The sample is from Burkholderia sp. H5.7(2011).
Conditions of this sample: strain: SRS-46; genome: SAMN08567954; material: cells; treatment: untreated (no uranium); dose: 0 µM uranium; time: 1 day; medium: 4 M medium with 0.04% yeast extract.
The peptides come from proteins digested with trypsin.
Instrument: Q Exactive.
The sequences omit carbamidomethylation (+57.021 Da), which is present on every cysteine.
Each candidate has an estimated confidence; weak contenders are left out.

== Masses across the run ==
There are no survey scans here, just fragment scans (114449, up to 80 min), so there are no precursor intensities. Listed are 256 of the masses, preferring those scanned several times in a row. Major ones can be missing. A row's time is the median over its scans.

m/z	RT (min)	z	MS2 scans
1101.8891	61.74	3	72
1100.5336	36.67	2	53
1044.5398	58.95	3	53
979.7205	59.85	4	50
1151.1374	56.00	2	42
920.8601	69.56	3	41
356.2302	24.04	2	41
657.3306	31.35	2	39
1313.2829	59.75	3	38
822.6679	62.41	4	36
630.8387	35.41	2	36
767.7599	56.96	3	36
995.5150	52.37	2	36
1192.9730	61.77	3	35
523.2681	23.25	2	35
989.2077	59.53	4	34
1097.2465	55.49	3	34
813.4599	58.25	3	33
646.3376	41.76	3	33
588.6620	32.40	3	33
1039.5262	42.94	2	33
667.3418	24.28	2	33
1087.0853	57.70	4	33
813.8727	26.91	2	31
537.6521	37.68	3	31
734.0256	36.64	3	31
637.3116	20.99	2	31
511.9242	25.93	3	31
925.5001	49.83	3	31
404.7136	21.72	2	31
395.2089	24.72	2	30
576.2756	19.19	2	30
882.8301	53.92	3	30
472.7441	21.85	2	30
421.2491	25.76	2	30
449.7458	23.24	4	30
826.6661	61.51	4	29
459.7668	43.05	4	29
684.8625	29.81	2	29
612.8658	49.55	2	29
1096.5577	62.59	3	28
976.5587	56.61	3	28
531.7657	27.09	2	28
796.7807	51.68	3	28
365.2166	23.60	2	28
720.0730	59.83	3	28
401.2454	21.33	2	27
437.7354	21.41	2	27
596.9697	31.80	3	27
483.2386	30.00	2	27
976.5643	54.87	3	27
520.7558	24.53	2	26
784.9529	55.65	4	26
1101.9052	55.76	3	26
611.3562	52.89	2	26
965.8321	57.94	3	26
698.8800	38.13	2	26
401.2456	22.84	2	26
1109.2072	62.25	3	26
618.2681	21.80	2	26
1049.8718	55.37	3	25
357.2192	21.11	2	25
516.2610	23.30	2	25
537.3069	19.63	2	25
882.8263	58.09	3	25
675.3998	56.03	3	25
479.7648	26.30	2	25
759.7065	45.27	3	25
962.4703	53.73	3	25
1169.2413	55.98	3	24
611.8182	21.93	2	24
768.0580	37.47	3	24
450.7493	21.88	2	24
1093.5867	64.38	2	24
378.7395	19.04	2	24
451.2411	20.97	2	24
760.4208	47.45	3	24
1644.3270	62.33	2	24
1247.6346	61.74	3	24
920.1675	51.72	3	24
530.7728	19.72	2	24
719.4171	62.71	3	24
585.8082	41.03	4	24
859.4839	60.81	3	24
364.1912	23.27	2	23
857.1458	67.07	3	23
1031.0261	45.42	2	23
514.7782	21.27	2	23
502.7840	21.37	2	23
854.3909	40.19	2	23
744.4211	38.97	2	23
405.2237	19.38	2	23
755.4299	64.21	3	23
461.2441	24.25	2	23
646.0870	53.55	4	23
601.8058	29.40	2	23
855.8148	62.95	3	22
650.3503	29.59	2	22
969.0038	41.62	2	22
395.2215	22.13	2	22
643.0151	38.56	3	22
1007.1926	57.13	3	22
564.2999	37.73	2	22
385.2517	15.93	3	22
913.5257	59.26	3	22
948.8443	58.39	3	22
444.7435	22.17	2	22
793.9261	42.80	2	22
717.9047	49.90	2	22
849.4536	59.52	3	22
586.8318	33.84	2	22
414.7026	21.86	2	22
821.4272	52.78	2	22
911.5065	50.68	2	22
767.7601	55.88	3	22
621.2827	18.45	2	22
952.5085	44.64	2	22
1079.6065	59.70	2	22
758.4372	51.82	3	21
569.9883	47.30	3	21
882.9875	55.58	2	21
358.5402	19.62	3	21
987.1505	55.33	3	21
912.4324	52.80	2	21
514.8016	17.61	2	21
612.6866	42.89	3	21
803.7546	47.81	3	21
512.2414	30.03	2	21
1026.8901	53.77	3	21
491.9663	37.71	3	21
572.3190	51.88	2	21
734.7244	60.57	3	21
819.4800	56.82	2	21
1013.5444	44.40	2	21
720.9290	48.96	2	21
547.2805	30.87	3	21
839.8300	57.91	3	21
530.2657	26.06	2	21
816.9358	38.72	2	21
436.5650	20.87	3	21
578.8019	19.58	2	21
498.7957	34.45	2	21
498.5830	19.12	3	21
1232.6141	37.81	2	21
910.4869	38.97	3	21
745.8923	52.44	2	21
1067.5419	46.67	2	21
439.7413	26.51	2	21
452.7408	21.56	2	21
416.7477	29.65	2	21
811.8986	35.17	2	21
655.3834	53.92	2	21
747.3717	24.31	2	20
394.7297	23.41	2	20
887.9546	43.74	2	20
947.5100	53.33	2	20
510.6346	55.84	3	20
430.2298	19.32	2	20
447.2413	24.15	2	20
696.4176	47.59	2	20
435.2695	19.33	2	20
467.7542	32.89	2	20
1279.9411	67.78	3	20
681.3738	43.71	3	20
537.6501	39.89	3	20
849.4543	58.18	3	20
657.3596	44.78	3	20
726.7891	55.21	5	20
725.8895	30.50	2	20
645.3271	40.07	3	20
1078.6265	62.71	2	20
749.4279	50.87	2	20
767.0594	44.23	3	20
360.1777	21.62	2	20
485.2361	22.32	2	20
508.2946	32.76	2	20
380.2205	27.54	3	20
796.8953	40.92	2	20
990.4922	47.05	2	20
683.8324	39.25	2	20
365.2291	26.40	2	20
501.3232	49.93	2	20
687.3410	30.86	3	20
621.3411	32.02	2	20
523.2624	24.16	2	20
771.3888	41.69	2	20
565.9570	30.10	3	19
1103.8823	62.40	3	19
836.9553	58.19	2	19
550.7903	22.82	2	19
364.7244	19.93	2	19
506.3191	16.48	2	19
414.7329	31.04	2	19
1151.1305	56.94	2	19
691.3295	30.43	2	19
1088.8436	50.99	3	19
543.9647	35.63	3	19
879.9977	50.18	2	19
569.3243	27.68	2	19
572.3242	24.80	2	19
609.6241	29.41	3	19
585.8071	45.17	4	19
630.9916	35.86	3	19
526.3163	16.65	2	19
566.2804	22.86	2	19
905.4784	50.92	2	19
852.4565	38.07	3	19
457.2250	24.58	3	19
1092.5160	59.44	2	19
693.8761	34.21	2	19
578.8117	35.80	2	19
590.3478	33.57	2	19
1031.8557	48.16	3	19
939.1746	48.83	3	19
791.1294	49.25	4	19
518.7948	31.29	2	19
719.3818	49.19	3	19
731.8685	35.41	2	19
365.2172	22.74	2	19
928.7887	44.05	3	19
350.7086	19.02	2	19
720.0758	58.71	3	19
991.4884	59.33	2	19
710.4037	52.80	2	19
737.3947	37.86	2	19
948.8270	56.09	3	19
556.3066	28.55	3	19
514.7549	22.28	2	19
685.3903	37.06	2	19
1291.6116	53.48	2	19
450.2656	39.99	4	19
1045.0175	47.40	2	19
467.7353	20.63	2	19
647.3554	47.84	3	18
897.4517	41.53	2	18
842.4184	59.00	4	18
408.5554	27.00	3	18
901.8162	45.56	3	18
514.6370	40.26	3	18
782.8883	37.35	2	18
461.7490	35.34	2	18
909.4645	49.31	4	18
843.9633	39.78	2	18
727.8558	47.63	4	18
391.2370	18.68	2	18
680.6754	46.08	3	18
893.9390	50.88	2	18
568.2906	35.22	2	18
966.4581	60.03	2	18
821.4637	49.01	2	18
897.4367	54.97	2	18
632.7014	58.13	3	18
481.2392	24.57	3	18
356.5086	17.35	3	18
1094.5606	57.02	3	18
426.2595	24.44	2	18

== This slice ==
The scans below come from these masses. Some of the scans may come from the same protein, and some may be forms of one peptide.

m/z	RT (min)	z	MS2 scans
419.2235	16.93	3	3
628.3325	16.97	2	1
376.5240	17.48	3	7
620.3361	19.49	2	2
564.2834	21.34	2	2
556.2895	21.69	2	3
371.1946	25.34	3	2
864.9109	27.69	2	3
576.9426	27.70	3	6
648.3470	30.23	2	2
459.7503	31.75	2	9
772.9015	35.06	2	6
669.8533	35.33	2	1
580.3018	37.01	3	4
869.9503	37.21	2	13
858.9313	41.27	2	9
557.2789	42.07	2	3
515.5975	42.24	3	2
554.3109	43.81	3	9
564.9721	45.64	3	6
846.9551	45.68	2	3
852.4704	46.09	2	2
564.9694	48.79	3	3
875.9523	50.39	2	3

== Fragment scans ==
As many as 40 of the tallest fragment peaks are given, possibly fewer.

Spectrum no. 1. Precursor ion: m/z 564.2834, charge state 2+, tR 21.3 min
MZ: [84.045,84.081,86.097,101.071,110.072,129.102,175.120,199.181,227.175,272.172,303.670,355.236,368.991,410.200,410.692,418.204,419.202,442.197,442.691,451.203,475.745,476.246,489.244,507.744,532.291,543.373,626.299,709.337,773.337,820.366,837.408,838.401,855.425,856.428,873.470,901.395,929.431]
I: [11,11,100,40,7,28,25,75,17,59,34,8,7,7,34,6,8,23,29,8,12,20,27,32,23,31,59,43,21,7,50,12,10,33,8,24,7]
Match: ILQM[+15.9949]HANER [very strong]
Source protein: Elongation factor G (fusA, A0AAQ0FG70, Burkholderia cepacia)
Ion assignments:
84.045	immonium E-H2O
86.097	immonium L/I
101.071	immonium Q
110.072	immonium H
175.120	y1
199.181	a2
227.175	b2
355.236	b3
418.204	y3
419.202	y7-CH4SO 2+
442.197	y7-H2O 2+
442.691	y7-NH3 2+
451.203	y7 2+
475.745	y8-CH4SO 2+
489.244	y4
507.744	y8 2+
532.291	parent-CH4SO 2+
626.299	y5
709.337	y6-CH4SO
773.337	y6
901.395	y7

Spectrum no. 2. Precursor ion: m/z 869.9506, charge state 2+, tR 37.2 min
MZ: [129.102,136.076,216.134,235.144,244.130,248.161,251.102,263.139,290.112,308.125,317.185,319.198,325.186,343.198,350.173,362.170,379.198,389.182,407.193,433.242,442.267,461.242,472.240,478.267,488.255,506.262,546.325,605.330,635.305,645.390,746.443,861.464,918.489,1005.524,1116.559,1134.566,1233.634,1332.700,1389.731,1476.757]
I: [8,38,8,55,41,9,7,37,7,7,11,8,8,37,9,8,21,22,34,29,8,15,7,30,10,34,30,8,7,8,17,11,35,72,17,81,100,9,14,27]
Match: VYSGVVESGDTVLNATK [very strong]
Source protein: Elongation factor G (fusA, A0AAQ0FG70, Burkholderia cepacia)
Ion assignments:
129.102	y1-H2O
136.076	immonium Y
235.144	a2
244.130	int. SGV
248.161	y2
251.102	int. YS
263.139	b2
290.112	int. YSG-H2O
308.125	int. YSG
319.198	y3
343.198	int. SGVV
350.173	b3
379.198	a4
389.182	b4-H2O
407.193	b4
433.242	y4
478.267	a5
488.255	b5-H2O
506.262	b5
546.325	y5
605.330	b6
645.390	y6
746.443	y7
861.464	y8
918.489	y9
1005.524	y10
1116.559	y11-H2O
1134.566	y11
1233.634	y12
1332.700	y13
1389.731	y14
1476.757	y15

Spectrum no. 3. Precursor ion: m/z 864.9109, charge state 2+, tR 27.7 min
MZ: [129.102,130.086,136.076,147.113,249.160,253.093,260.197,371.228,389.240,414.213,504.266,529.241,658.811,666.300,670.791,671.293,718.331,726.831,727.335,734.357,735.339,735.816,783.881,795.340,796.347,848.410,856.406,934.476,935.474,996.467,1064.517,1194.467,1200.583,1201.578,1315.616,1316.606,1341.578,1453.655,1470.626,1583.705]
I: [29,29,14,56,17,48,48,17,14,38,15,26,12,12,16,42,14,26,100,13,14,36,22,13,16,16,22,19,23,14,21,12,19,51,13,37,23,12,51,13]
Match: YLHDHESLTEDEIK [very strong]
Source protein: Elongation factor G (fusA, A0AAQ0FG70, Burkholderia cepacia)
Ion assignments:
129.102	y1-H2O
130.086	y1-NH3
136.076	immonium Y
147.113	y1
249.160	a2
253.093	int. HD
260.197	y2
371.228	y3-H2O
389.240	y3
414.213	b3
504.266	y4
529.241	b4
666.300	b5
670.791	b11 2+
726.831	y12 2+
734.357	y6
795.340	b6
934.476	y8
1200.583	y10

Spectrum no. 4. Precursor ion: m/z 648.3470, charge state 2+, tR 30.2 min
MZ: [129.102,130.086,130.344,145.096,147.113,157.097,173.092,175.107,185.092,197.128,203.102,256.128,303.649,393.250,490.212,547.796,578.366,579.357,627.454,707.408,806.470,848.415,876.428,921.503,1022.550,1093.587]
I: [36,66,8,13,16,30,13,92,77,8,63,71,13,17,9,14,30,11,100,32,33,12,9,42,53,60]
Match: TTASDIEGKFVK [very strong]
Source protein: Elongation factor G (fusA, A0AAQ0FG70, Burkholderia cepacia)
Ion assignments:
129.102	y1-H2O
130.086	y1-NH3
145.096	int. TA-CO
147.113	y1
173.092	int. TA
175.107	a2
185.092	b2-H2O
203.102	b2
256.128	b3-H2O
393.250	y3
578.366	y5
707.408	y6
1022.550	y9
1093.587	y10

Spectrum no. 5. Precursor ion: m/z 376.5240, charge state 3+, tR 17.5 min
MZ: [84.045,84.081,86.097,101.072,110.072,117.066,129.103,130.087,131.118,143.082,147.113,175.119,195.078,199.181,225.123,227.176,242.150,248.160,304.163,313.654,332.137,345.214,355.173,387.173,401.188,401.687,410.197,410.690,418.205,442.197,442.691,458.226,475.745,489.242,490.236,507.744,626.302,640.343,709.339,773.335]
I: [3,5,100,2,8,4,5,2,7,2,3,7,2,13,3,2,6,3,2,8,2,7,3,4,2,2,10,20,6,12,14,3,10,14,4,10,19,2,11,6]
Same neutral mass as scan 1, at another charge, but 4 min earlier. Shared peaks include scan 1's b2, y1, y3, y4, y5, y6 and y8 2+.
Match: ILQM[+15.9949]HANER [very strong]
Source protein: Elongation factor G (fusA, A0AAQ0FG70, Burkholderia cepacia)
Ion assignments:
84.045	immonium E-H2O
86.097	immonium L/I
101.072	immonium Q
110.072	immonium H
175.119	y1
199.181	a2
227.176	b2
242.150	int. LQ
304.163	y2
313.654	y5 2+
355.173	y6-CH4SO 2+
387.173	y6 2+
418.205	y3
442.197	y7-H2O 2+
442.691	y7-NH3 2+
475.745	y8-CH4SO 2+
489.242	y4
507.744	y8 2+
626.302	y5
709.339	y6-CH4SO
773.335	y6

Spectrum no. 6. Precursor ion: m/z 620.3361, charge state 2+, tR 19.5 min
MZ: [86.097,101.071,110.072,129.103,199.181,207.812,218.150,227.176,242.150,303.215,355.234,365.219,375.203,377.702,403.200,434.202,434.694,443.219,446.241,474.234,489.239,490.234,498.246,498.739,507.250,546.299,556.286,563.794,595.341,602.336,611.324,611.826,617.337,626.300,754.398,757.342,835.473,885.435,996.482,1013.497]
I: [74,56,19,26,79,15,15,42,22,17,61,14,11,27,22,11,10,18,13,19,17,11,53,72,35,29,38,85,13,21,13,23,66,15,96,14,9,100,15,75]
Against scan 1, the neutral mass is about 112.11 Da heavier. Recurring here: that scan's b2 and b3. Shifted by that mass, divided by the ion's charge: scan 1's y6 to 885.435 (y7 here), y7 to 1013.497 (y8 here), y7 2+ to 507.250 (y8 2+ here), y8 2+ to 563.794 (y9 2+ here).
Match: ILQMHANERK [very strong]
Source protein: Elongation factor G (fusA, A0AAQ0FG70, Burkholderia cepacia)
Ion assignments:
86.097	immonium L/I
101.071	immonium Q
110.072	immonium H
129.103	y1-H2O
199.181	a2
227.176	b2
242.150	int. LQ
303.215	y2
355.234	b3
377.702	y6 2+
443.219	y7 2+
498.246	y8-H2O 2+
498.739	y8-NH3 2+
507.250	y8 2+
546.299	y4
563.794	y9 2+
611.324	parent-H2O 2+
611.826	parent-NH3 2+
617.337	y5
754.398	y6
885.435	y7
1013.497	y8

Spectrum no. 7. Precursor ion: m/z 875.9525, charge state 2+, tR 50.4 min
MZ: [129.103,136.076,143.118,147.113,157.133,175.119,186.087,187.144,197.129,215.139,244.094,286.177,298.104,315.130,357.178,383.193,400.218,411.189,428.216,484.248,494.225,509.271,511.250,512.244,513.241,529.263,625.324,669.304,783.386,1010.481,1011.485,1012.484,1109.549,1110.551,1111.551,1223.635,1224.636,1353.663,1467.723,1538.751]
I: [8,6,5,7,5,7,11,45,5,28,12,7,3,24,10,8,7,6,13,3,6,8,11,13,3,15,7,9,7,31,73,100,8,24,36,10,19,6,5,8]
Match: TIANEIVPMLCGSAFK [very strong]
Source protein: Elongation factor G (fusA, A0AAQ0FG70, Burkholderia cepacia)
Ion assignments:
129.103	y1-H2O
147.113	y1
187.144	a2
197.129	b2-H2O
215.139	b2
286.177	b3
315.130	int. ANE
357.178	int. NEI
383.193	b4-NH3
400.218	b4
428.216	int. IANE
509.271	y5
511.250	b5-H2O
529.263	b5
625.324	b6-NH3
669.304	y6
1010.481	y9
1109.549	y10

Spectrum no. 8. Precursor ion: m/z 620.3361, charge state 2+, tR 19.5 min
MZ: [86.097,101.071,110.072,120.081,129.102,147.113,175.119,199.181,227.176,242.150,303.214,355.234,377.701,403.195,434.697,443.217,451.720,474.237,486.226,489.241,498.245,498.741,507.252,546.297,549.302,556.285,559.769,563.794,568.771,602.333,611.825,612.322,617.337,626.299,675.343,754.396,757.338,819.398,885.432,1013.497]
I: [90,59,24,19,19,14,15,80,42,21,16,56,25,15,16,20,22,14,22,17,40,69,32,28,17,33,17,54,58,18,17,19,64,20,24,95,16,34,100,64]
The same precursor as scan 6 and at about the same time. The peaks in common include scan 6's y5, y6, y6 2+, y7, y7 2+, y8, y8 2+ and y9 2+.
Match: ILQMHANERK [very strong]
Source protein: Elongation factor G (fusA, A0AAQ0FG70, Burkholderia cepacia)
Ion assignments:
86.097	immonium L/I
101.071	immonium Q
110.072	immonium H
129.102	y1-H2O
147.113	y1
199.181	a2
227.176	b2
242.150	int. LQ
303.214	y2
355.234	b3
377.701	y6 2+
443.217	y7 2+
498.245	y8-H2O 2+
498.741	y8-NH3 2+
507.252	y8 2+
546.297	y4
563.794	y9 2+
611.825	parent-NH3 2+
612.322	parent-NH3 2+ isotope
617.337	y5
754.396	y6
885.432	y7
1013.497	y8

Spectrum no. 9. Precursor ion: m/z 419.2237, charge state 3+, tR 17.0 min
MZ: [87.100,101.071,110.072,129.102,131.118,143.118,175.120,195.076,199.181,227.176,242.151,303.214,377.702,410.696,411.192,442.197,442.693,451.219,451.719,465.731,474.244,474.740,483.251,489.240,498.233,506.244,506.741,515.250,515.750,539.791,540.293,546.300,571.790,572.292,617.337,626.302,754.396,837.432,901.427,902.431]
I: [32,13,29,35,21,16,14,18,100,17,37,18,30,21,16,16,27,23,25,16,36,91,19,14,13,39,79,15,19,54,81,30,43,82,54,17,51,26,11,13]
Against scan 6, this peptide measures about 15.99 Da heavier. The peaks in common include scan 6's b2, y2, y4, y5, y6 and y6 2+. Shifted by that mass, divided by the ion's charge: that scan's y7 to 901.427, y7 2+ to 451.219, y8 2+ to 515.250, y9 2+ to 571.790.
Match: ILQM[+15.9949]HANERK [very strong]
Source protein: Elongation factor G (fusA, A0AAQ0FG70, Burkholderia cepacia)
Ion assignments:
101.071	immonium Q
110.072	immonium H
129.102	y1-H2O
199.181	a2
227.176	b2
242.151	int. LQ
303.214	y2
377.702	y6 2+
451.219	y7 2+
451.719	y7 2+ isotope
483.251	y8-CH4SO 2+
506.244	y8-H2O 2+
506.741	y8-NH3 2+
515.250	y8 2+
515.750	y8 2+ isotope
539.791	y9-CH4SO 2+
546.300	y4
571.790	y9 2+
617.337	y5
754.396	y6
837.432	y7-CH4SO
901.427	y7
902.431	y7 isotope

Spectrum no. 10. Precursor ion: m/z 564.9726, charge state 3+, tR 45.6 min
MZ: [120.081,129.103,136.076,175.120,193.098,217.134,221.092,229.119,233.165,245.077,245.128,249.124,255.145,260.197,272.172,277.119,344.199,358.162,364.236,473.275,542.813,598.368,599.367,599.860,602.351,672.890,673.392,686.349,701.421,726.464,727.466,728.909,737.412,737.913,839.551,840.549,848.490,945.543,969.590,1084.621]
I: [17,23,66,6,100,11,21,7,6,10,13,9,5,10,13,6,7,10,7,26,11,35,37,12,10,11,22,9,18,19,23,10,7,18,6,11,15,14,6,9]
Match: GYEFLDEIKGGVIPR [strong]
Source protein: Elongation factor G (fusA, A0AAQ0FG70, Burkholderia cepacia)
Ion assignments:
120.081	immonium F
136.076	immonium Y
175.120	y1
193.098	a2
221.092	b2
229.119	int. LD
245.077	int. DE
249.124	int. EF-CO
255.145	y2-NH3
272.172	y2
277.119	int. EF
358.162	int. LDE
598.368	y6
726.464	y7
839.551	y8

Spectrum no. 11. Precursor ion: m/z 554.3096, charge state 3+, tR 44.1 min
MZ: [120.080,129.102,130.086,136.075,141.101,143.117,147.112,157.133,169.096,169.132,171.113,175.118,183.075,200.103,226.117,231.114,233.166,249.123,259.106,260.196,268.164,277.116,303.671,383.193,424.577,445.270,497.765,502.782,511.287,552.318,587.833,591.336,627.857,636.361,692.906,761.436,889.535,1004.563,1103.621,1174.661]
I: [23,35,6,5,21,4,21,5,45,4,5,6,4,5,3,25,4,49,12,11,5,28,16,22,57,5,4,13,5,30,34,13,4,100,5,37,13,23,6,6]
Match: EFIPAVDKGITETLK [very strong]
Source protein: Elongation factor G (fusA, A0AAQ0FG70, Burkholderia cepacia)
Ion assignments:
120.080	immonium F
129.102	y1-H2O
130.086	y1-NH3
141.101	int. PA-CO
143.117	int. AV-CO
147.112	y1
169.096	int. PA
171.113	int. AV
249.123	a2
259.106	b2-H2O
260.196	y2
268.164	int. PAV
277.116	b2
383.193	int. PAVD
424.577	y12 3+
445.270	y8 2+
502.782	y9 2+
511.287	int. PAVDK
552.318	y10 2+
587.833	y11 2+
591.336	y5
627.857	y12-NH3 2+
636.361	y12 2+
692.906	y13 2+
761.436	y7
889.535	y8
1004.563	y9
1103.621	y10
1174.661	y11

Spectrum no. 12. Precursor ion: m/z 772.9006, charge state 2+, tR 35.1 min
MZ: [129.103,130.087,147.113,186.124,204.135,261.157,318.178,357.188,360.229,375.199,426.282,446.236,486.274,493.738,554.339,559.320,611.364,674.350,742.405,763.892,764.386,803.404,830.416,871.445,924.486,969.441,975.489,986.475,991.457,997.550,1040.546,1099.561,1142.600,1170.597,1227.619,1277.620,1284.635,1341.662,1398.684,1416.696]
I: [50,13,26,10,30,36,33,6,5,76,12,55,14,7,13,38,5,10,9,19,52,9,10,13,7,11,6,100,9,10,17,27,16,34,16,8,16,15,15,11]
Match: RGIVQGMEDIAGGGGK [very strong]
Source protein: Elongation factor G (fusA, A0AAQ0FG70, Burkholderia cepacia)
Ion assignments:
129.103	y1-H2O
130.087	y1-NH3
147.113	y1
186.124	y2-H2O
204.135	y2
261.157	y3
318.178	y4
375.199	y5
426.282	b4
446.236	y6
493.738	b9 2+
554.339	b5
559.320	y7
611.364	b6
674.350	y8
742.405	b7
763.892	parent-H2O 2+
764.386	parent-NH3 2+
871.445	b8
969.441	b9-NH3
986.475	b9
991.457	y11
1099.561	b10
1142.600	a11
1170.597	b11
1227.619	b12
1284.635	b13
1341.662	b14
1398.684	b15

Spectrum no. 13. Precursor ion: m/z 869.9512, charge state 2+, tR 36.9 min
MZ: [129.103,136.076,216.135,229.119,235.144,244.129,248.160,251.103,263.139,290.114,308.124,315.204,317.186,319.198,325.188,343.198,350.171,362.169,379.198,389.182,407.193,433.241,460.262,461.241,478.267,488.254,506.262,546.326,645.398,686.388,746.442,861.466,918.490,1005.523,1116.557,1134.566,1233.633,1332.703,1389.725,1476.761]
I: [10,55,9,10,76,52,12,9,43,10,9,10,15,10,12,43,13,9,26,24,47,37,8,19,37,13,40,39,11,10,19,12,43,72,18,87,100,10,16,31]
The same precursor as scan 2 and at about the same time. The peaks in common include that scan's y8, y9, y10, y11, y12, y13, y14 and y15.
Match: VYSGVVESGDTVLNATK [very strong]
Source protein: Elongation factor G (fusA, A0AAQ0FG70, Burkholderia cepacia)
Ion assignments:
129.103	y1-H2O
136.076	immonium Y
229.119	int. VE
235.144	a2
244.129	int. SGV
248.160	y2
251.103	int. YS
263.139	b2
290.114	int. YSG-H2O
308.124	int. YSG
319.198	y3
343.198	int. SGVV
350.171	b3
379.198	a4
389.182	b4-H2O
407.193	b4
433.241	y4
478.267	a5
488.254	b5-H2O
506.262	b5
546.326	y5
645.398	y6
746.442	y7
861.466	y8
918.490	y9
1005.523	y10
1116.557	y11-H2O
1134.566	y11
1233.633	y12
1332.703	y13
1389.725	y14
1476.761	y15

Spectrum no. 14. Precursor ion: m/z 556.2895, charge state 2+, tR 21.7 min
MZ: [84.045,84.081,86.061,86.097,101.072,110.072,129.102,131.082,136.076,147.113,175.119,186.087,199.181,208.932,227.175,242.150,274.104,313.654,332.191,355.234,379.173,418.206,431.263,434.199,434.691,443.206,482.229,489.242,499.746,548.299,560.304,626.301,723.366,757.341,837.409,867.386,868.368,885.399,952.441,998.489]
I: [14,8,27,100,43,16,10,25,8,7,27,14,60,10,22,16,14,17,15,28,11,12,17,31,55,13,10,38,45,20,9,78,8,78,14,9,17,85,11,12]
Compared with scan 5, the neutral mass is about 15.99 Da lighter. Shared peaks include scan 5's b2, y1, y3, y4, y5 and y5 2+. Moved by the same mass, divided by the ion's charge: scan 5's y6 to 757.341, y6 2+ to 379.173, y8 2+ to 499.746.
Match: ILQMHANER [very strong]
Source protein: Elongation factor G (fusA, A0AAQ0FG70, Burkholderia cepacia)
Ion assignments:
84.045	immonium E-H2O
86.097	immonium L/I
101.072	immonium Q
110.072	immonium H
175.119	y1
186.087	int. AN
199.181	a2
227.175	b2
242.150	int. LQ
313.654	y5 2+
355.234	b3
379.173	y6 2+
418.206	y3
434.199	y7-H2O 2+
434.691	y7-NH3 2+
443.206	y7 2+
489.242	y4
499.746	y8 2+
626.301	y5
757.341	y6
867.386	y7-H2O
868.368	y7-NH3
885.399	y7
998.489	y8

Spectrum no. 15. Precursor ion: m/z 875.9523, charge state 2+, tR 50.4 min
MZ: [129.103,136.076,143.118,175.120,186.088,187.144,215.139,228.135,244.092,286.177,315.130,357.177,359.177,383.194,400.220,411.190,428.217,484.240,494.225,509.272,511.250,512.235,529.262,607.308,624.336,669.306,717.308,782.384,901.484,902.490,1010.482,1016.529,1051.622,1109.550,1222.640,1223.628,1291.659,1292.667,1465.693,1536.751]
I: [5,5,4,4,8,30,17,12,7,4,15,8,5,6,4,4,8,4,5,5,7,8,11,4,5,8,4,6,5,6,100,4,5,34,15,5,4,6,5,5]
The same precursor as scan 7 and at about the same time. Shared peaks include scan 7's b2, b3, b4, b5, y5, y6, y9 and y10.
Match: TIANEIVPMLCGSAFK [very strong]
Source protein: Elongation factor G (fusA, A0AAQ0FG70, Burkholderia cepacia)
Ion assignments:
129.103	y1-H2O
186.088	int. AN
187.144	a2
215.139	b2
244.092	int. NE
286.177	b3
315.130	int. ANE
357.177	int. NEI
383.194	b4-NH3
400.220	b4
428.217	int. IANE
509.272	y5
511.250	b5-H2O
512.235	b5-NH3
529.262	b5
624.336	b6-H2O
669.306	y6
782.384	y7
1010.482	y9
1109.550	y10
1222.640	y11
1536.751	y14

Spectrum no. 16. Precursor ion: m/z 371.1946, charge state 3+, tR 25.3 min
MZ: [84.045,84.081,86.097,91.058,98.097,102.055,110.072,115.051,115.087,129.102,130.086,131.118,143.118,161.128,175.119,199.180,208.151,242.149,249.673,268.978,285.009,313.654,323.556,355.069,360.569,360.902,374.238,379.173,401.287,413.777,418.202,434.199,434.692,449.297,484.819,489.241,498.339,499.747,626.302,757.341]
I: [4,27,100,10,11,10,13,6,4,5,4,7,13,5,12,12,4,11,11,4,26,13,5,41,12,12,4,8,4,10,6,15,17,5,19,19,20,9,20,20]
The same neutral mass as scan 14, in a different charge state, but 4 min later. The peaks in common include that scan's y1, y3, y4, y5, y5 2+, y6, y6 2+ and y8 2+.
Match: ILQMHANER [very strong]
Source protein: Elongation factor G (fusA, A0AAQ0FG70, Burkholderia cepacia)
Ion assignments:
84.045	immonium E-H2O
86.097	immonium L/I
102.055	immonium E
110.072	immonium H
175.119	y1
199.180	a2
242.149	int. LQ
313.654	y5 2+
379.173	y6 2+
418.202	y3
434.199	y7-H2O 2+
434.692	y7-NH3 2+
489.241	y4
499.747	y8 2+
626.302	y5
757.341	y6

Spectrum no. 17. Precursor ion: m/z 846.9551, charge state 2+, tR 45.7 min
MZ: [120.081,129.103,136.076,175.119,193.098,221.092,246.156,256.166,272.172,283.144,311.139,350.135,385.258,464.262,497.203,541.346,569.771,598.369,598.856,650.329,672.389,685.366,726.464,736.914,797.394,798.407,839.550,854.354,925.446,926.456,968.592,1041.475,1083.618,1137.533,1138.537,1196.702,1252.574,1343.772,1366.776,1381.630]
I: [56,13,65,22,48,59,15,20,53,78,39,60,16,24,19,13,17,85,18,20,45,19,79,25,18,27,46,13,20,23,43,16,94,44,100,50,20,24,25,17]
Same neutral mass as scan 10, at another charge and at about the same time. Shared peaks include scan 10's b2, y1, y2, y6, y7 and y8.
Match: GYEFLDEIKGGVIPR [very strong]
Source protein: Elongation factor G (fusA, A0AAQ0FG70, Burkholderia cepacia)
Ion assignments:
120.081	immonium F
136.076	immonium Y
175.119	y1
193.098	a2
221.092	b2
272.172	y2
350.135	b3
385.258	y3
497.203	b4
541.346	y5
598.369	y6
598.856	y11 2+
672.389	y12 2+
726.464	y7
736.914	y13 2+
839.550	y8
854.354	b7
968.592	y9
1083.618	y10
1196.702	y11
1343.772	y12
Probably mixed in: FYENPDQFADAFAR [z=2] - y2 246.156, b2 311.139, y4 464.262, y6 650.329, y7 797.394, y10 1137.533

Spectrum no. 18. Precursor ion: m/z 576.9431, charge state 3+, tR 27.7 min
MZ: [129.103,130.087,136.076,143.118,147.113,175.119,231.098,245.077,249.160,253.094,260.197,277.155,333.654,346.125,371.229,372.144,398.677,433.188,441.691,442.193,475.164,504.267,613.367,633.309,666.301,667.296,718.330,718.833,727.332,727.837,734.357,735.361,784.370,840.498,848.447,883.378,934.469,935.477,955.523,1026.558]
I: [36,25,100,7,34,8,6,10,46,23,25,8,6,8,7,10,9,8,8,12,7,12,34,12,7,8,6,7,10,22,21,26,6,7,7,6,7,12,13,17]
The same neutral mass as scan 3, at another charge and at about the same time. Shared peaks include that scan's b5, y1, y2, y4, y6 and y8.
Match: YLHDHESLTEDEIK [very strong]
Source protein: Elongation factor G (fusA, A0AAQ0FG70, Burkholderia cepacia)
Ion assignments:
129.103	y1-H2O
130.087	y1-NH3
136.076	immonium Y
147.113	y1
231.098	int. TE
245.077	int. ED
249.160	a2
253.094	int. HD
260.197	y2
277.155	b2
333.654	b5 2+
346.125	int. TED
371.229	y3-H2O
441.691	b7 2+
475.164	int. TEDE
504.267	y4
633.309	y5
666.301	b5
734.357	y6
934.469	y8

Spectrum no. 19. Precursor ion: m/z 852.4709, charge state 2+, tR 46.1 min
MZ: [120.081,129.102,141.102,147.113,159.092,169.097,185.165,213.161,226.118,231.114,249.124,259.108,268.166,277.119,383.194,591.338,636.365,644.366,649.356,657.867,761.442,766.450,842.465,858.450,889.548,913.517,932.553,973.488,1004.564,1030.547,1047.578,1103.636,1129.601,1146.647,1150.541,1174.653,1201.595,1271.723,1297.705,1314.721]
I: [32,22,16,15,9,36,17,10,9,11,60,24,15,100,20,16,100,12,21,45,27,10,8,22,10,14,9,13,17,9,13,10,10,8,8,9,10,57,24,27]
Against scan 11, this peptide measures about 43.02 Da heavier. Shared peaks include scan 11's b2, y1, y5 and y7. Shifted by that mass, divided by the ion's charge: that scan's y8 to 932.553, y9 to 1047.578, y10 to 1146.647, y12 2+ to 657.867.
Match: EFIPAVDK[+43.0058]GITETLK [weak]
Source protein: Elongation factor G (fusA, A0AAQ0FG70, Burkholderia cepacia), if the peptide is right
Ion assignments:
120.081	immonium F
129.102	y1-H2O
141.102	int. PA-CO
147.113	y1
169.097	int. PA
249.124	a2
259.108	b2-H2O
268.166	int. PAV
277.119	b2
383.194	int. PAVD
591.338	y5
649.356	y12-NH3 2+
657.867	y12 2+
761.442	y7
932.553	y8
1030.547	y9-NH3
1047.578	y9
1129.601	y10-NH3
1146.647	y10
1297.705	y12-NH3
1314.721	y12

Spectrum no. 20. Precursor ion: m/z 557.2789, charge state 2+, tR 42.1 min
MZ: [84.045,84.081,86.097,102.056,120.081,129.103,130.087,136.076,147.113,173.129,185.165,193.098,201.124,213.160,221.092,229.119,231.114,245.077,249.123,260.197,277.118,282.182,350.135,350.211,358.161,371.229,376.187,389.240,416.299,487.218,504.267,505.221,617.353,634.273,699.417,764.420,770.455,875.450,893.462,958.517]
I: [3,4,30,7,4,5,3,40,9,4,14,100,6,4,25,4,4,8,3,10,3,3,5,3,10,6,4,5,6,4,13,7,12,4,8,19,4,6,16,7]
Against scan 17, this peptide measures about 579.35 Da lighter. Recurring here: scan 17's b2 and b3. Moved by the same mass: scan 17's y7 to 147.113 (y1 here), y8 to 260.197 (y2 here), y9 to 389.240 (y3 here), y10 to 504.267 (y4 here), y11 to 617.353 (y5 here).
Match: GYEFLDEIK [very strong]
Source protein: Elongation factor G (fusA, A0AAQ0FG70, Burkholderia cepacia)
Ion assignments:
84.045	immonium E-H2O
84.081	immonium K-NH3
86.097	immonium L/I
102.056	immonium E
120.081	immonium F
129.103	y1-H2O
130.087	y1-NH3
136.076	immonium Y
147.113	y1
193.098	a2
201.124	int. LD-CO
221.092	b2
229.119	int. LD
245.077	int. DE
249.123	int. EF-CO
260.197	y2
277.118	int. EF
350.135	b3
358.161	int. LDE
371.229	y3-H2O
376.187	int. FLD
389.240	y3
504.267	y4
617.353	y5
764.420	y6
875.450	y7-H2O
893.462	y7

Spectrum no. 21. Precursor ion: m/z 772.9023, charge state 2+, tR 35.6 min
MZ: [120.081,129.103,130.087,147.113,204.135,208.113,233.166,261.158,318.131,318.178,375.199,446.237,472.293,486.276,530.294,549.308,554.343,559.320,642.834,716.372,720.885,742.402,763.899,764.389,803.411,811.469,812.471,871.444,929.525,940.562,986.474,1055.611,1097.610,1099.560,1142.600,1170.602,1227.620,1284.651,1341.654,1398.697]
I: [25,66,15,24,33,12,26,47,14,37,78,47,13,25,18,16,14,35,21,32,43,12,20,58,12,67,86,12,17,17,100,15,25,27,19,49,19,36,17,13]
Same precursor as scan 12 and at about the same time. The peaks in common include that scan's b15, y1, y2, y3, y4, y5, y6 and y7.
Match: RGIVQGMEDIAGGGGK [very strong]
Source protein: Elongation factor G (fusA, A0AAQ0FG70, Burkholderia cepacia)
Ion assignments:
129.103	y1-H2O
130.087	y1-NH3
147.113	y1
204.135	y2
261.158	y3
318.178	y4
375.199	y5
446.237	y6
554.343	b5
559.320	y7
742.402	b7
763.899	parent-H2O 2+
764.389	parent-NH3 2+
871.444	b8
986.474	b9
1099.560	b10
1142.600	a11
1170.602	b11
1227.620	b12
1284.651	b13
1341.654	b14
1398.697	b15

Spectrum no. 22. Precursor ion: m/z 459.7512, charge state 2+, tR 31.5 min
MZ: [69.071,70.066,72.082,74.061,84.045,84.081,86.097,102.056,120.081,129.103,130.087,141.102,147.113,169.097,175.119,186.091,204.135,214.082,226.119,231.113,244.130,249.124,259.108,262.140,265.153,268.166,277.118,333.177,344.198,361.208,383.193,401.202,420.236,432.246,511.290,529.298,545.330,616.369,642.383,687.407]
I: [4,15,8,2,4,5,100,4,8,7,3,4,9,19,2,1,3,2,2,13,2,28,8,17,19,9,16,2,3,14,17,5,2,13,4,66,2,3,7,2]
Against scan 11, the neutral mass is about 742.42 Da lighter. The peaks in common include that scan's b2 and y1. Shifted by that mass, divided by the ion's charge: scan 11's y9 to 262.140 (y2 here), y10 to 361.208 (y3 here), y11 to 432.246 (y4 here), y12 2+ to 265.153 (y5 2+ here).
Match: EFIPAVDK [very strong]
Source protein: Elongation factor G (fusA, A0AAQ0FG70, Burkholderia cepacia)
Ion assignments:
70.066	immonium P
72.082	immonium V
84.045	immonium E-H2O
84.081	immonium K-NH3
86.097	immonium L/I
102.056	a1
120.081	immonium F
129.103	y1-H2O
130.087	y1-NH3
141.102	int. PA-CO
147.113	y1
169.097	int. PA
244.130	y2-H2O
249.124	a2
259.108	b2-H2O
262.140	y2
265.153	y5 2+
268.166	int. PAV
277.118	b2
361.208	y3
383.193	int. PAVD
432.246	y4
511.290	y5-H2O
529.298	y5
642.383	y6

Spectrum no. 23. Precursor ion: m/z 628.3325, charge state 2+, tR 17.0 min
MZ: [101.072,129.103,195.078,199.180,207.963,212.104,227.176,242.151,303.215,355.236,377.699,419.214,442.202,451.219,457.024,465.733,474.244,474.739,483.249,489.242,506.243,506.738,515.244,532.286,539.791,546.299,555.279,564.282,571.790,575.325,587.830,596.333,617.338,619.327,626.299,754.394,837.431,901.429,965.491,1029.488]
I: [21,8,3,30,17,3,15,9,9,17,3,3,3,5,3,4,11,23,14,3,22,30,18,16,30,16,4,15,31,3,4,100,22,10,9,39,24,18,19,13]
Same neutral mass as scan 9, in a different charge state and at about the same time. The peaks in common include scan 9's y4, y5, y6, y6 2+, y7, y7 2+, y8 2+ and y9 2+.
Match: ILQM[+15.9949]HANERK [very strong]
Source protein: Elongation factor G (fusA, A0AAQ0FG70, Burkholderia cepacia)
Ion assignments:
101.072	immonium Q
129.103	y1-H2O
199.180	a2
227.176	b2
242.151	int. LQ
303.215	y2
355.236	b3
377.699	y6 2+
451.219	y7 2+
483.249	y8-CH4SO 2+
506.243	y8-H2O 2+
506.738	y8-NH3 2+
515.244	y8 2+
539.791	y9-CH4SO 2+
546.299	y4
555.279	b9 2+
571.790	y9 2+
596.333	parent-CH4SO 2+
617.338	y5
619.327	parent-H2O 2+
754.394	y6
837.431	y7-CH4SO
901.429	y7
965.491	y8-CH4SO
1029.488	y8

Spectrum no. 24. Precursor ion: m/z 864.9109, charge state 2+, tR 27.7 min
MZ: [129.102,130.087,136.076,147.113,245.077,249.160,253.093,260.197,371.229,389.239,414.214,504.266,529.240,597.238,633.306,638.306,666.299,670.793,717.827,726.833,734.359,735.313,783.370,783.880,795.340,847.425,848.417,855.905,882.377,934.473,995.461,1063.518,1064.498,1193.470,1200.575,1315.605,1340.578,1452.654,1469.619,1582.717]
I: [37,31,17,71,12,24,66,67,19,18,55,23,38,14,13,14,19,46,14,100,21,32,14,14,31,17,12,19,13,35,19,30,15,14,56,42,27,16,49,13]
The same precursor as scan 3 and at about the same time. The peaks in common include that scan's y1, y2, y3, y4, y6, y8, y10 and y12 2+.
Match: YLHDHESLTEDEIK [very strong]
Source protein: Elongation factor G (fusA, A0AAQ0FG70, Burkholderia cepacia)
Ion assignments:
129.102	y1-H2O
130.087	y1-NH3
136.076	immonium Y
147.113	y1
245.077	int. ED
249.160	a2
253.093	int. HD
260.197	y2
371.229	y3-H2O
389.239	y3
414.214	b3
504.266	y4
529.240	b4
633.306	y5
638.306	a5
666.299	b5
670.793	b11 2+
717.827	y12-H2O 2+
726.833	y12 2+
734.359	y6
735.313	b12 2+
783.370	y13 2+
795.340	b6
855.905	parent-H2O 2+
882.377	b7
934.473	y8
995.461	b8
1063.518	y9
1200.575	y10
1315.605	y11
1340.578	b11
1452.654	y12
1469.619	b12
1582.717	b13

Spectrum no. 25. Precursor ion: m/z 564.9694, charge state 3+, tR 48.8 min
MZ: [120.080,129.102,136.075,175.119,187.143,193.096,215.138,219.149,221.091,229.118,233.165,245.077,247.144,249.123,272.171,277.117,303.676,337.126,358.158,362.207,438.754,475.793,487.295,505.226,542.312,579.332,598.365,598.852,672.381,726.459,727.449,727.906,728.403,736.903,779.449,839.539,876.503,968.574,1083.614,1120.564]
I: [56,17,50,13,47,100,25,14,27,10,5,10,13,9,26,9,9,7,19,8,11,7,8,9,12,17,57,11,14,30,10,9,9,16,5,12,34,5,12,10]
Same neutral mass as scan 17, in a different charge state, but 3 min later. Recurring here: scan 17's y6, y7, y8, y9, y10, y11 2+, y12 2+ and y13 2+.
Match: GYEFLDEIKGGVIPR [very strong]
Source protein: Elongation factor G (fusA, A0AAQ0FG70, Burkholderia cepacia)
Ion assignments:
120.080	immonium F
136.075	immonium Y
175.119	y1
193.096	a2
221.091	b2
229.118	int. LD
245.077	int. DE
249.123	int. EF-CO
272.171	y2
277.117	int. EF
358.158	int. LDE
475.793	y9-H2O 2+
505.226	int. EFLD
542.312	y10 2+
598.365	y6
598.852	y11 2+
672.381	y12 2+
726.459	y7
727.906	y13-H2O 2+
728.403	y13-NH3 2+
736.903	y13 2+
839.539	y8
968.574	y9
1083.614	y10

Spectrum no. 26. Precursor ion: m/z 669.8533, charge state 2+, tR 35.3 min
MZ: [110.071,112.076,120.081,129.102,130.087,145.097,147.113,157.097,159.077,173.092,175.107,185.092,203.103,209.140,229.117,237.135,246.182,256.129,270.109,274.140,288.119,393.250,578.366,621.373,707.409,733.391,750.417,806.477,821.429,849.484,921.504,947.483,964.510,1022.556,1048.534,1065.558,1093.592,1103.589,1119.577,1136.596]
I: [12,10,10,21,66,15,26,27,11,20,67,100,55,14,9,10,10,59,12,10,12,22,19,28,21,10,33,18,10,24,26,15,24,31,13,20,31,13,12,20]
Relative to scan 4, this peptide measures about 43.01 Da heavier. Recurring here: that scan's b2, y1 and y3. Moved by the same mass: that scan's y5 to 621.373, y6 to 750.417, y9 to 1065.558, y10 to 1136.596.
Match: TTASDIEGK[+43.0058]FVK [strong]
Source protein: Elongation factor G (fusA, A0AAQ0FG70, Burkholderia cepacia)
Ion assignments:
120.081	immonium F
129.102	y1-H2O
130.087	y1-NH3
145.097	int. TA-CO
147.113	y1
159.077	int. AS
173.092	int. TA
175.107	a2
185.092	b2-H2O
203.103	b2
229.117	int. DI
246.182	y2
256.129	b3-H2O
274.140	b3
393.250	y3
621.373	y5
733.391	y6-NH3
750.417	y6
1048.534	y9-NH3
1065.558	y9
1119.577	y10-NH3
1136.596	y10

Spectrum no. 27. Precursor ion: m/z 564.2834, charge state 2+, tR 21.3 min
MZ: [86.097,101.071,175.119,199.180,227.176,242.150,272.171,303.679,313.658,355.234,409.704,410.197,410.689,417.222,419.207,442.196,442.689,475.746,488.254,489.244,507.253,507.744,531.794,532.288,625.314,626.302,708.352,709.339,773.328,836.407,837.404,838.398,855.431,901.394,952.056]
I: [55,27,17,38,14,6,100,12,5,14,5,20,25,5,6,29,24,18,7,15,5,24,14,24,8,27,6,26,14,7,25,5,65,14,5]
Same precursor as scan 1 and at about the same time. The peaks in common include that scan's b2, b3, y1, y4, y5, y6, y7 and y8 2+.
Match: ILQM[+15.9949]HANER [very strong]
Source protein: Elongation factor G (fusA, A0AAQ0FG70, Burkholderia cepacia)
Ion assignments:
86.097	immonium L/I
101.071	immonium Q
175.119	y1
199.180	a2
227.176	b2
242.150	int. LQ
313.658	y5 2+
355.234	b3
442.196	y7-H2O 2+
442.689	y7-NH3 2+
475.746	y8-CH4SO 2+
489.244	y4
507.744	y8 2+
532.288	parent-CH4SO 2+
626.302	y5
709.339	y6-CH4SO
773.328	y6
901.394	y7

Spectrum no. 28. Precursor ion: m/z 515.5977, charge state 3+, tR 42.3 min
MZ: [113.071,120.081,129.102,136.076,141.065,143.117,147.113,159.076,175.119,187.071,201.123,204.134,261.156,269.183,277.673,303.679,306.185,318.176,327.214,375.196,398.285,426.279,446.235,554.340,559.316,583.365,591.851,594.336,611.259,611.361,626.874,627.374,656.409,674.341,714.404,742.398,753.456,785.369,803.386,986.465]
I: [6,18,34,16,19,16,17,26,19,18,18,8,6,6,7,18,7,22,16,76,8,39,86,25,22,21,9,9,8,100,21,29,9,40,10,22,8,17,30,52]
Same neutral mass as scan 12, at another charge, but 7 min later. Recurring here: scan 12's y1, y2, y3, y4, y5, y6, y7 and y8.
Match: RGIVQGMEDIAGGGGK [very strong]
Source protein: Elongation factor G (fusA, A0AAQ0FG70, Burkholderia cepacia)
Ion assignments:
129.102	y1-H2O
147.113	y1
204.134	y2
261.156	y3
277.673	b5 2+
306.185	b6 2+
318.176	y4
327.214	b3
375.196	y5
398.285	a4
426.279	b4
446.235	y6
554.340	b5
559.316	y7
583.365	a6
594.336	b6-NH3
611.361	b6
674.341	y8
714.404	a7
742.398	b7
785.369	y9-H2O
803.386	y9
986.465	b9

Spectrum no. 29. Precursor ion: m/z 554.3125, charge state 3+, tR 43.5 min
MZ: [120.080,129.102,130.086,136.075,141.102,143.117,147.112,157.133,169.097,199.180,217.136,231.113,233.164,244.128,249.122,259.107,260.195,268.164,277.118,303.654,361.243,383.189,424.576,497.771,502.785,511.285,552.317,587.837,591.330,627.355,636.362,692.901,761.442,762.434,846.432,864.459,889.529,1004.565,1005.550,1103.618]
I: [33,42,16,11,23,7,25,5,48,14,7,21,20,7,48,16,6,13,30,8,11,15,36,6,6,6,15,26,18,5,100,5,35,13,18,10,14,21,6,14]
Same precursor as scan 11. Recurring here: that scan's y9, y9 2+, y10, y10 2+, y11 2+, y12 2+, y12 3+ and y13 2+.
Match: EFIPAVDKGITETLK [very strong]
Source protein: Elongation factor G (fusA, A0AAQ0FG70, Burkholderia cepacia)
Ion assignments:
120.080	immonium F
129.102	y1-H2O
130.086	y1-NH3
141.102	int. PA-CO
147.112	y1
169.097	int. PA
244.128	int. DK
249.122	a2
259.107	b2-H2O
260.195	y2
268.164	int. PAV
277.118	b2
361.243	y3
383.189	int. PAVD
424.576	y12 3+
502.785	y9 2+
511.285	int. PAVDK
552.317	y10 2+
587.837	y11 2+
591.330	y5
627.355	y12-H2O 2+
636.362	y12 2+
692.901	y13 2+
761.442	y7
889.529	y8
1004.565	y9
1103.618	y10

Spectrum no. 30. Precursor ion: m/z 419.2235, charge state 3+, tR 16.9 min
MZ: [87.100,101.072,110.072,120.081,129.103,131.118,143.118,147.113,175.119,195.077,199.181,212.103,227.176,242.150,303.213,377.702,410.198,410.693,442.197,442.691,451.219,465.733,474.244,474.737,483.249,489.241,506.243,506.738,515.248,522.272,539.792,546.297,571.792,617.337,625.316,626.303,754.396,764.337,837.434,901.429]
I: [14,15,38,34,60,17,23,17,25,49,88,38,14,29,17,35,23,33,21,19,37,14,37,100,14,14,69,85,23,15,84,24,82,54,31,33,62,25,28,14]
Same precursor as scan 9 and at about the same time. Recurring here: scan 9's y4, y5, y6, y6 2+, y7, y7 2+, y8 2+ and y9 2+.
Match: ILQM[+15.9949]HANERK [very strong]
Source protein: Elongation factor G (fusA, A0AAQ0FG70, Burkholderia cepacia)
Ion assignments:
101.072	immonium Q
110.072	immonium H
129.103	y1-H2O
147.113	y1
199.181	a2
227.176	b2
242.150	int. LQ
303.213	y2
377.702	y6 2+
451.219	y7 2+
483.249	y8-CH4SO 2+
506.243	y8-H2O 2+
506.738	y8-NH3 2+
515.248	y8 2+
539.792	y9-CH4SO 2+
546.297	y4
571.792	y9 2+
617.337	y5
754.396	y6
837.434	y7-CH4SO
901.429	y7

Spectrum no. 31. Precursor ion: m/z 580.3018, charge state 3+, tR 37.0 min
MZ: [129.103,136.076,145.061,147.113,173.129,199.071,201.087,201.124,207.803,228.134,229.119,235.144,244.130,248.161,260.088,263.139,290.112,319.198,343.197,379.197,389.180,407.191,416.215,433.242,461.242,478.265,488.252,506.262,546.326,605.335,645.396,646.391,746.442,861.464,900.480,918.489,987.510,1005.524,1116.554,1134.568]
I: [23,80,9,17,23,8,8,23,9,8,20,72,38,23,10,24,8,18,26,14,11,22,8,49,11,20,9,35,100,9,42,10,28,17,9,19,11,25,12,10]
Same neutral mass as scan 2, at another charge and at about the same time. Shared peaks include scan 2's y4, y5, y6, y7, y8, y9, y10 and y11.
Match: VYSGVVESGDTVLNATK [very strong]
Source protein: Elongation factor G (fusA, A0AAQ0FG70, Burkholderia cepacia)
Ion assignments:
129.103	y1-H2O
136.076	immonium Y
145.061	int. SG
147.113	y1
173.129	int. TV-CO
201.124	int. TV
228.134	int. LN
229.119	int. VE
235.144	a2
244.130	int. SGV
248.161	y2
260.088	int. SGD
263.139	b2
319.198	y3
343.197	int. SGVV
379.197	a4
389.180	b4-H2O
407.191	b4
416.215	y4-NH3
433.242	y4
478.265	a5
488.252	b5-H2O
506.262	b5
546.326	y5
605.335	b6
645.396	y6
746.442	y7
861.464	y8
900.480	y9-H2O
918.489	y9
987.510	y10-H2O
1005.524	y10
1116.554	y11-H2O
1134.568	y11

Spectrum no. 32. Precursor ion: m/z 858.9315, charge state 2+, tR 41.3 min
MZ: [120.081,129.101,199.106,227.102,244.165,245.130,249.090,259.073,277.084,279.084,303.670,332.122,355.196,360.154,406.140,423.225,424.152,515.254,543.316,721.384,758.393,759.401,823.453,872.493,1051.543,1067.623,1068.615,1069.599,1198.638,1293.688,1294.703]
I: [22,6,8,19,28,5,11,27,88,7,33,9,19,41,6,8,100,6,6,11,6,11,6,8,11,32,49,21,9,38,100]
Match: M[+15.9949]EFPEPVISQAVEPK [strong]
Source protein: Elongation factor G (fusA, A0AAQ0FG70, Burkholderia cepacia)
Ion assignments:
120.081	immonium F
129.101	y1-H2O
199.106	int. PE-CO
227.102	int. PE
244.165	y2
245.130	int. FP
249.090	a2
259.073	b2-H2O
277.084	b2
355.196	y3-H2O
360.154	b3-CH4SO
406.140	b3-H2O
423.225	int. PEPV
424.152	b3
543.316	y5
758.393	y7
1067.623	y10
1293.688	y12

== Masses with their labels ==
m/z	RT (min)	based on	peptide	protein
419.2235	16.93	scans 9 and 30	ILQM[+15.9949]HANERK	fusA
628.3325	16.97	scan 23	ILQM[+15.9949]HANERK	fusA
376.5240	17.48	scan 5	ILQM[+15.9949]HANER	fusA
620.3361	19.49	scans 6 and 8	ILQMHANERK	fusA
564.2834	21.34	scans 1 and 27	ILQM[+15.9949]HANER	fusA
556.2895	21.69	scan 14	ILQMHANER	fusA
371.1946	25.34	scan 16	ILQMHANER	fusA
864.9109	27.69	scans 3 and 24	YLHDHESLTEDEIK	fusA
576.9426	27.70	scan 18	YLHDHESLTEDEIK	fusA
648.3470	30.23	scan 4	TTASDIEGKFVK	fusA
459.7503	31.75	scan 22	EFIPAVDK	fusA
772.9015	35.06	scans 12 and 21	RGIVQGMEDIAGGGGK	fusA
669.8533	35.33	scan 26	TTASDIEGK[+43.0058]FVK	fusA
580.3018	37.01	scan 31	VYSGVVESGDTVLNATK	fusA
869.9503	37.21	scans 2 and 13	VYSGVVESGDTVLNATK	fusA
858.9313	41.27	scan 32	M[+15.9949]EFPEPVISQAVEPK	fusA
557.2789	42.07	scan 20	GYEFLDEIK	fusA
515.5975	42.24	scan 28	RGIVQGMEDIAGGGGK	fusA
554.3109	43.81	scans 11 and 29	EFIPAVDKGITETLK	fusA
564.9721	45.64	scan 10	GYEFLDEIKGGVIPR	fusA
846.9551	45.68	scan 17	GYEFLDEIKGGVIPR	fusA
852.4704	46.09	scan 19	EFIPAVDK[+43.0058]GITETLK (uncertain)	fusA, if the peptide is right
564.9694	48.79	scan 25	GYEFLDEIKGGVIPR	fusA
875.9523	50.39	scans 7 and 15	TIANEIVPMLCGSAFK	fusA

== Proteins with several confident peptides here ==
- Scans 1, 2, 3, 4, 5, 6, 7, 8, 9, 10, 11, 12, 13, 14, 15, 16, 17, 18, 20, 21, 22, 23, 24, 25, 26, 27, 28, 29, 30, 31 and 32: 12 peptides of Elongation factor G (fusA, A0AAQ0FG70, Burkholderia cepacia). These scans cover residues 237-250, 257-272, 339-355, 364-373, 410-424, 497-508, 530-559 and 636-651 of its 703 residues. Scan 19 may belong here too.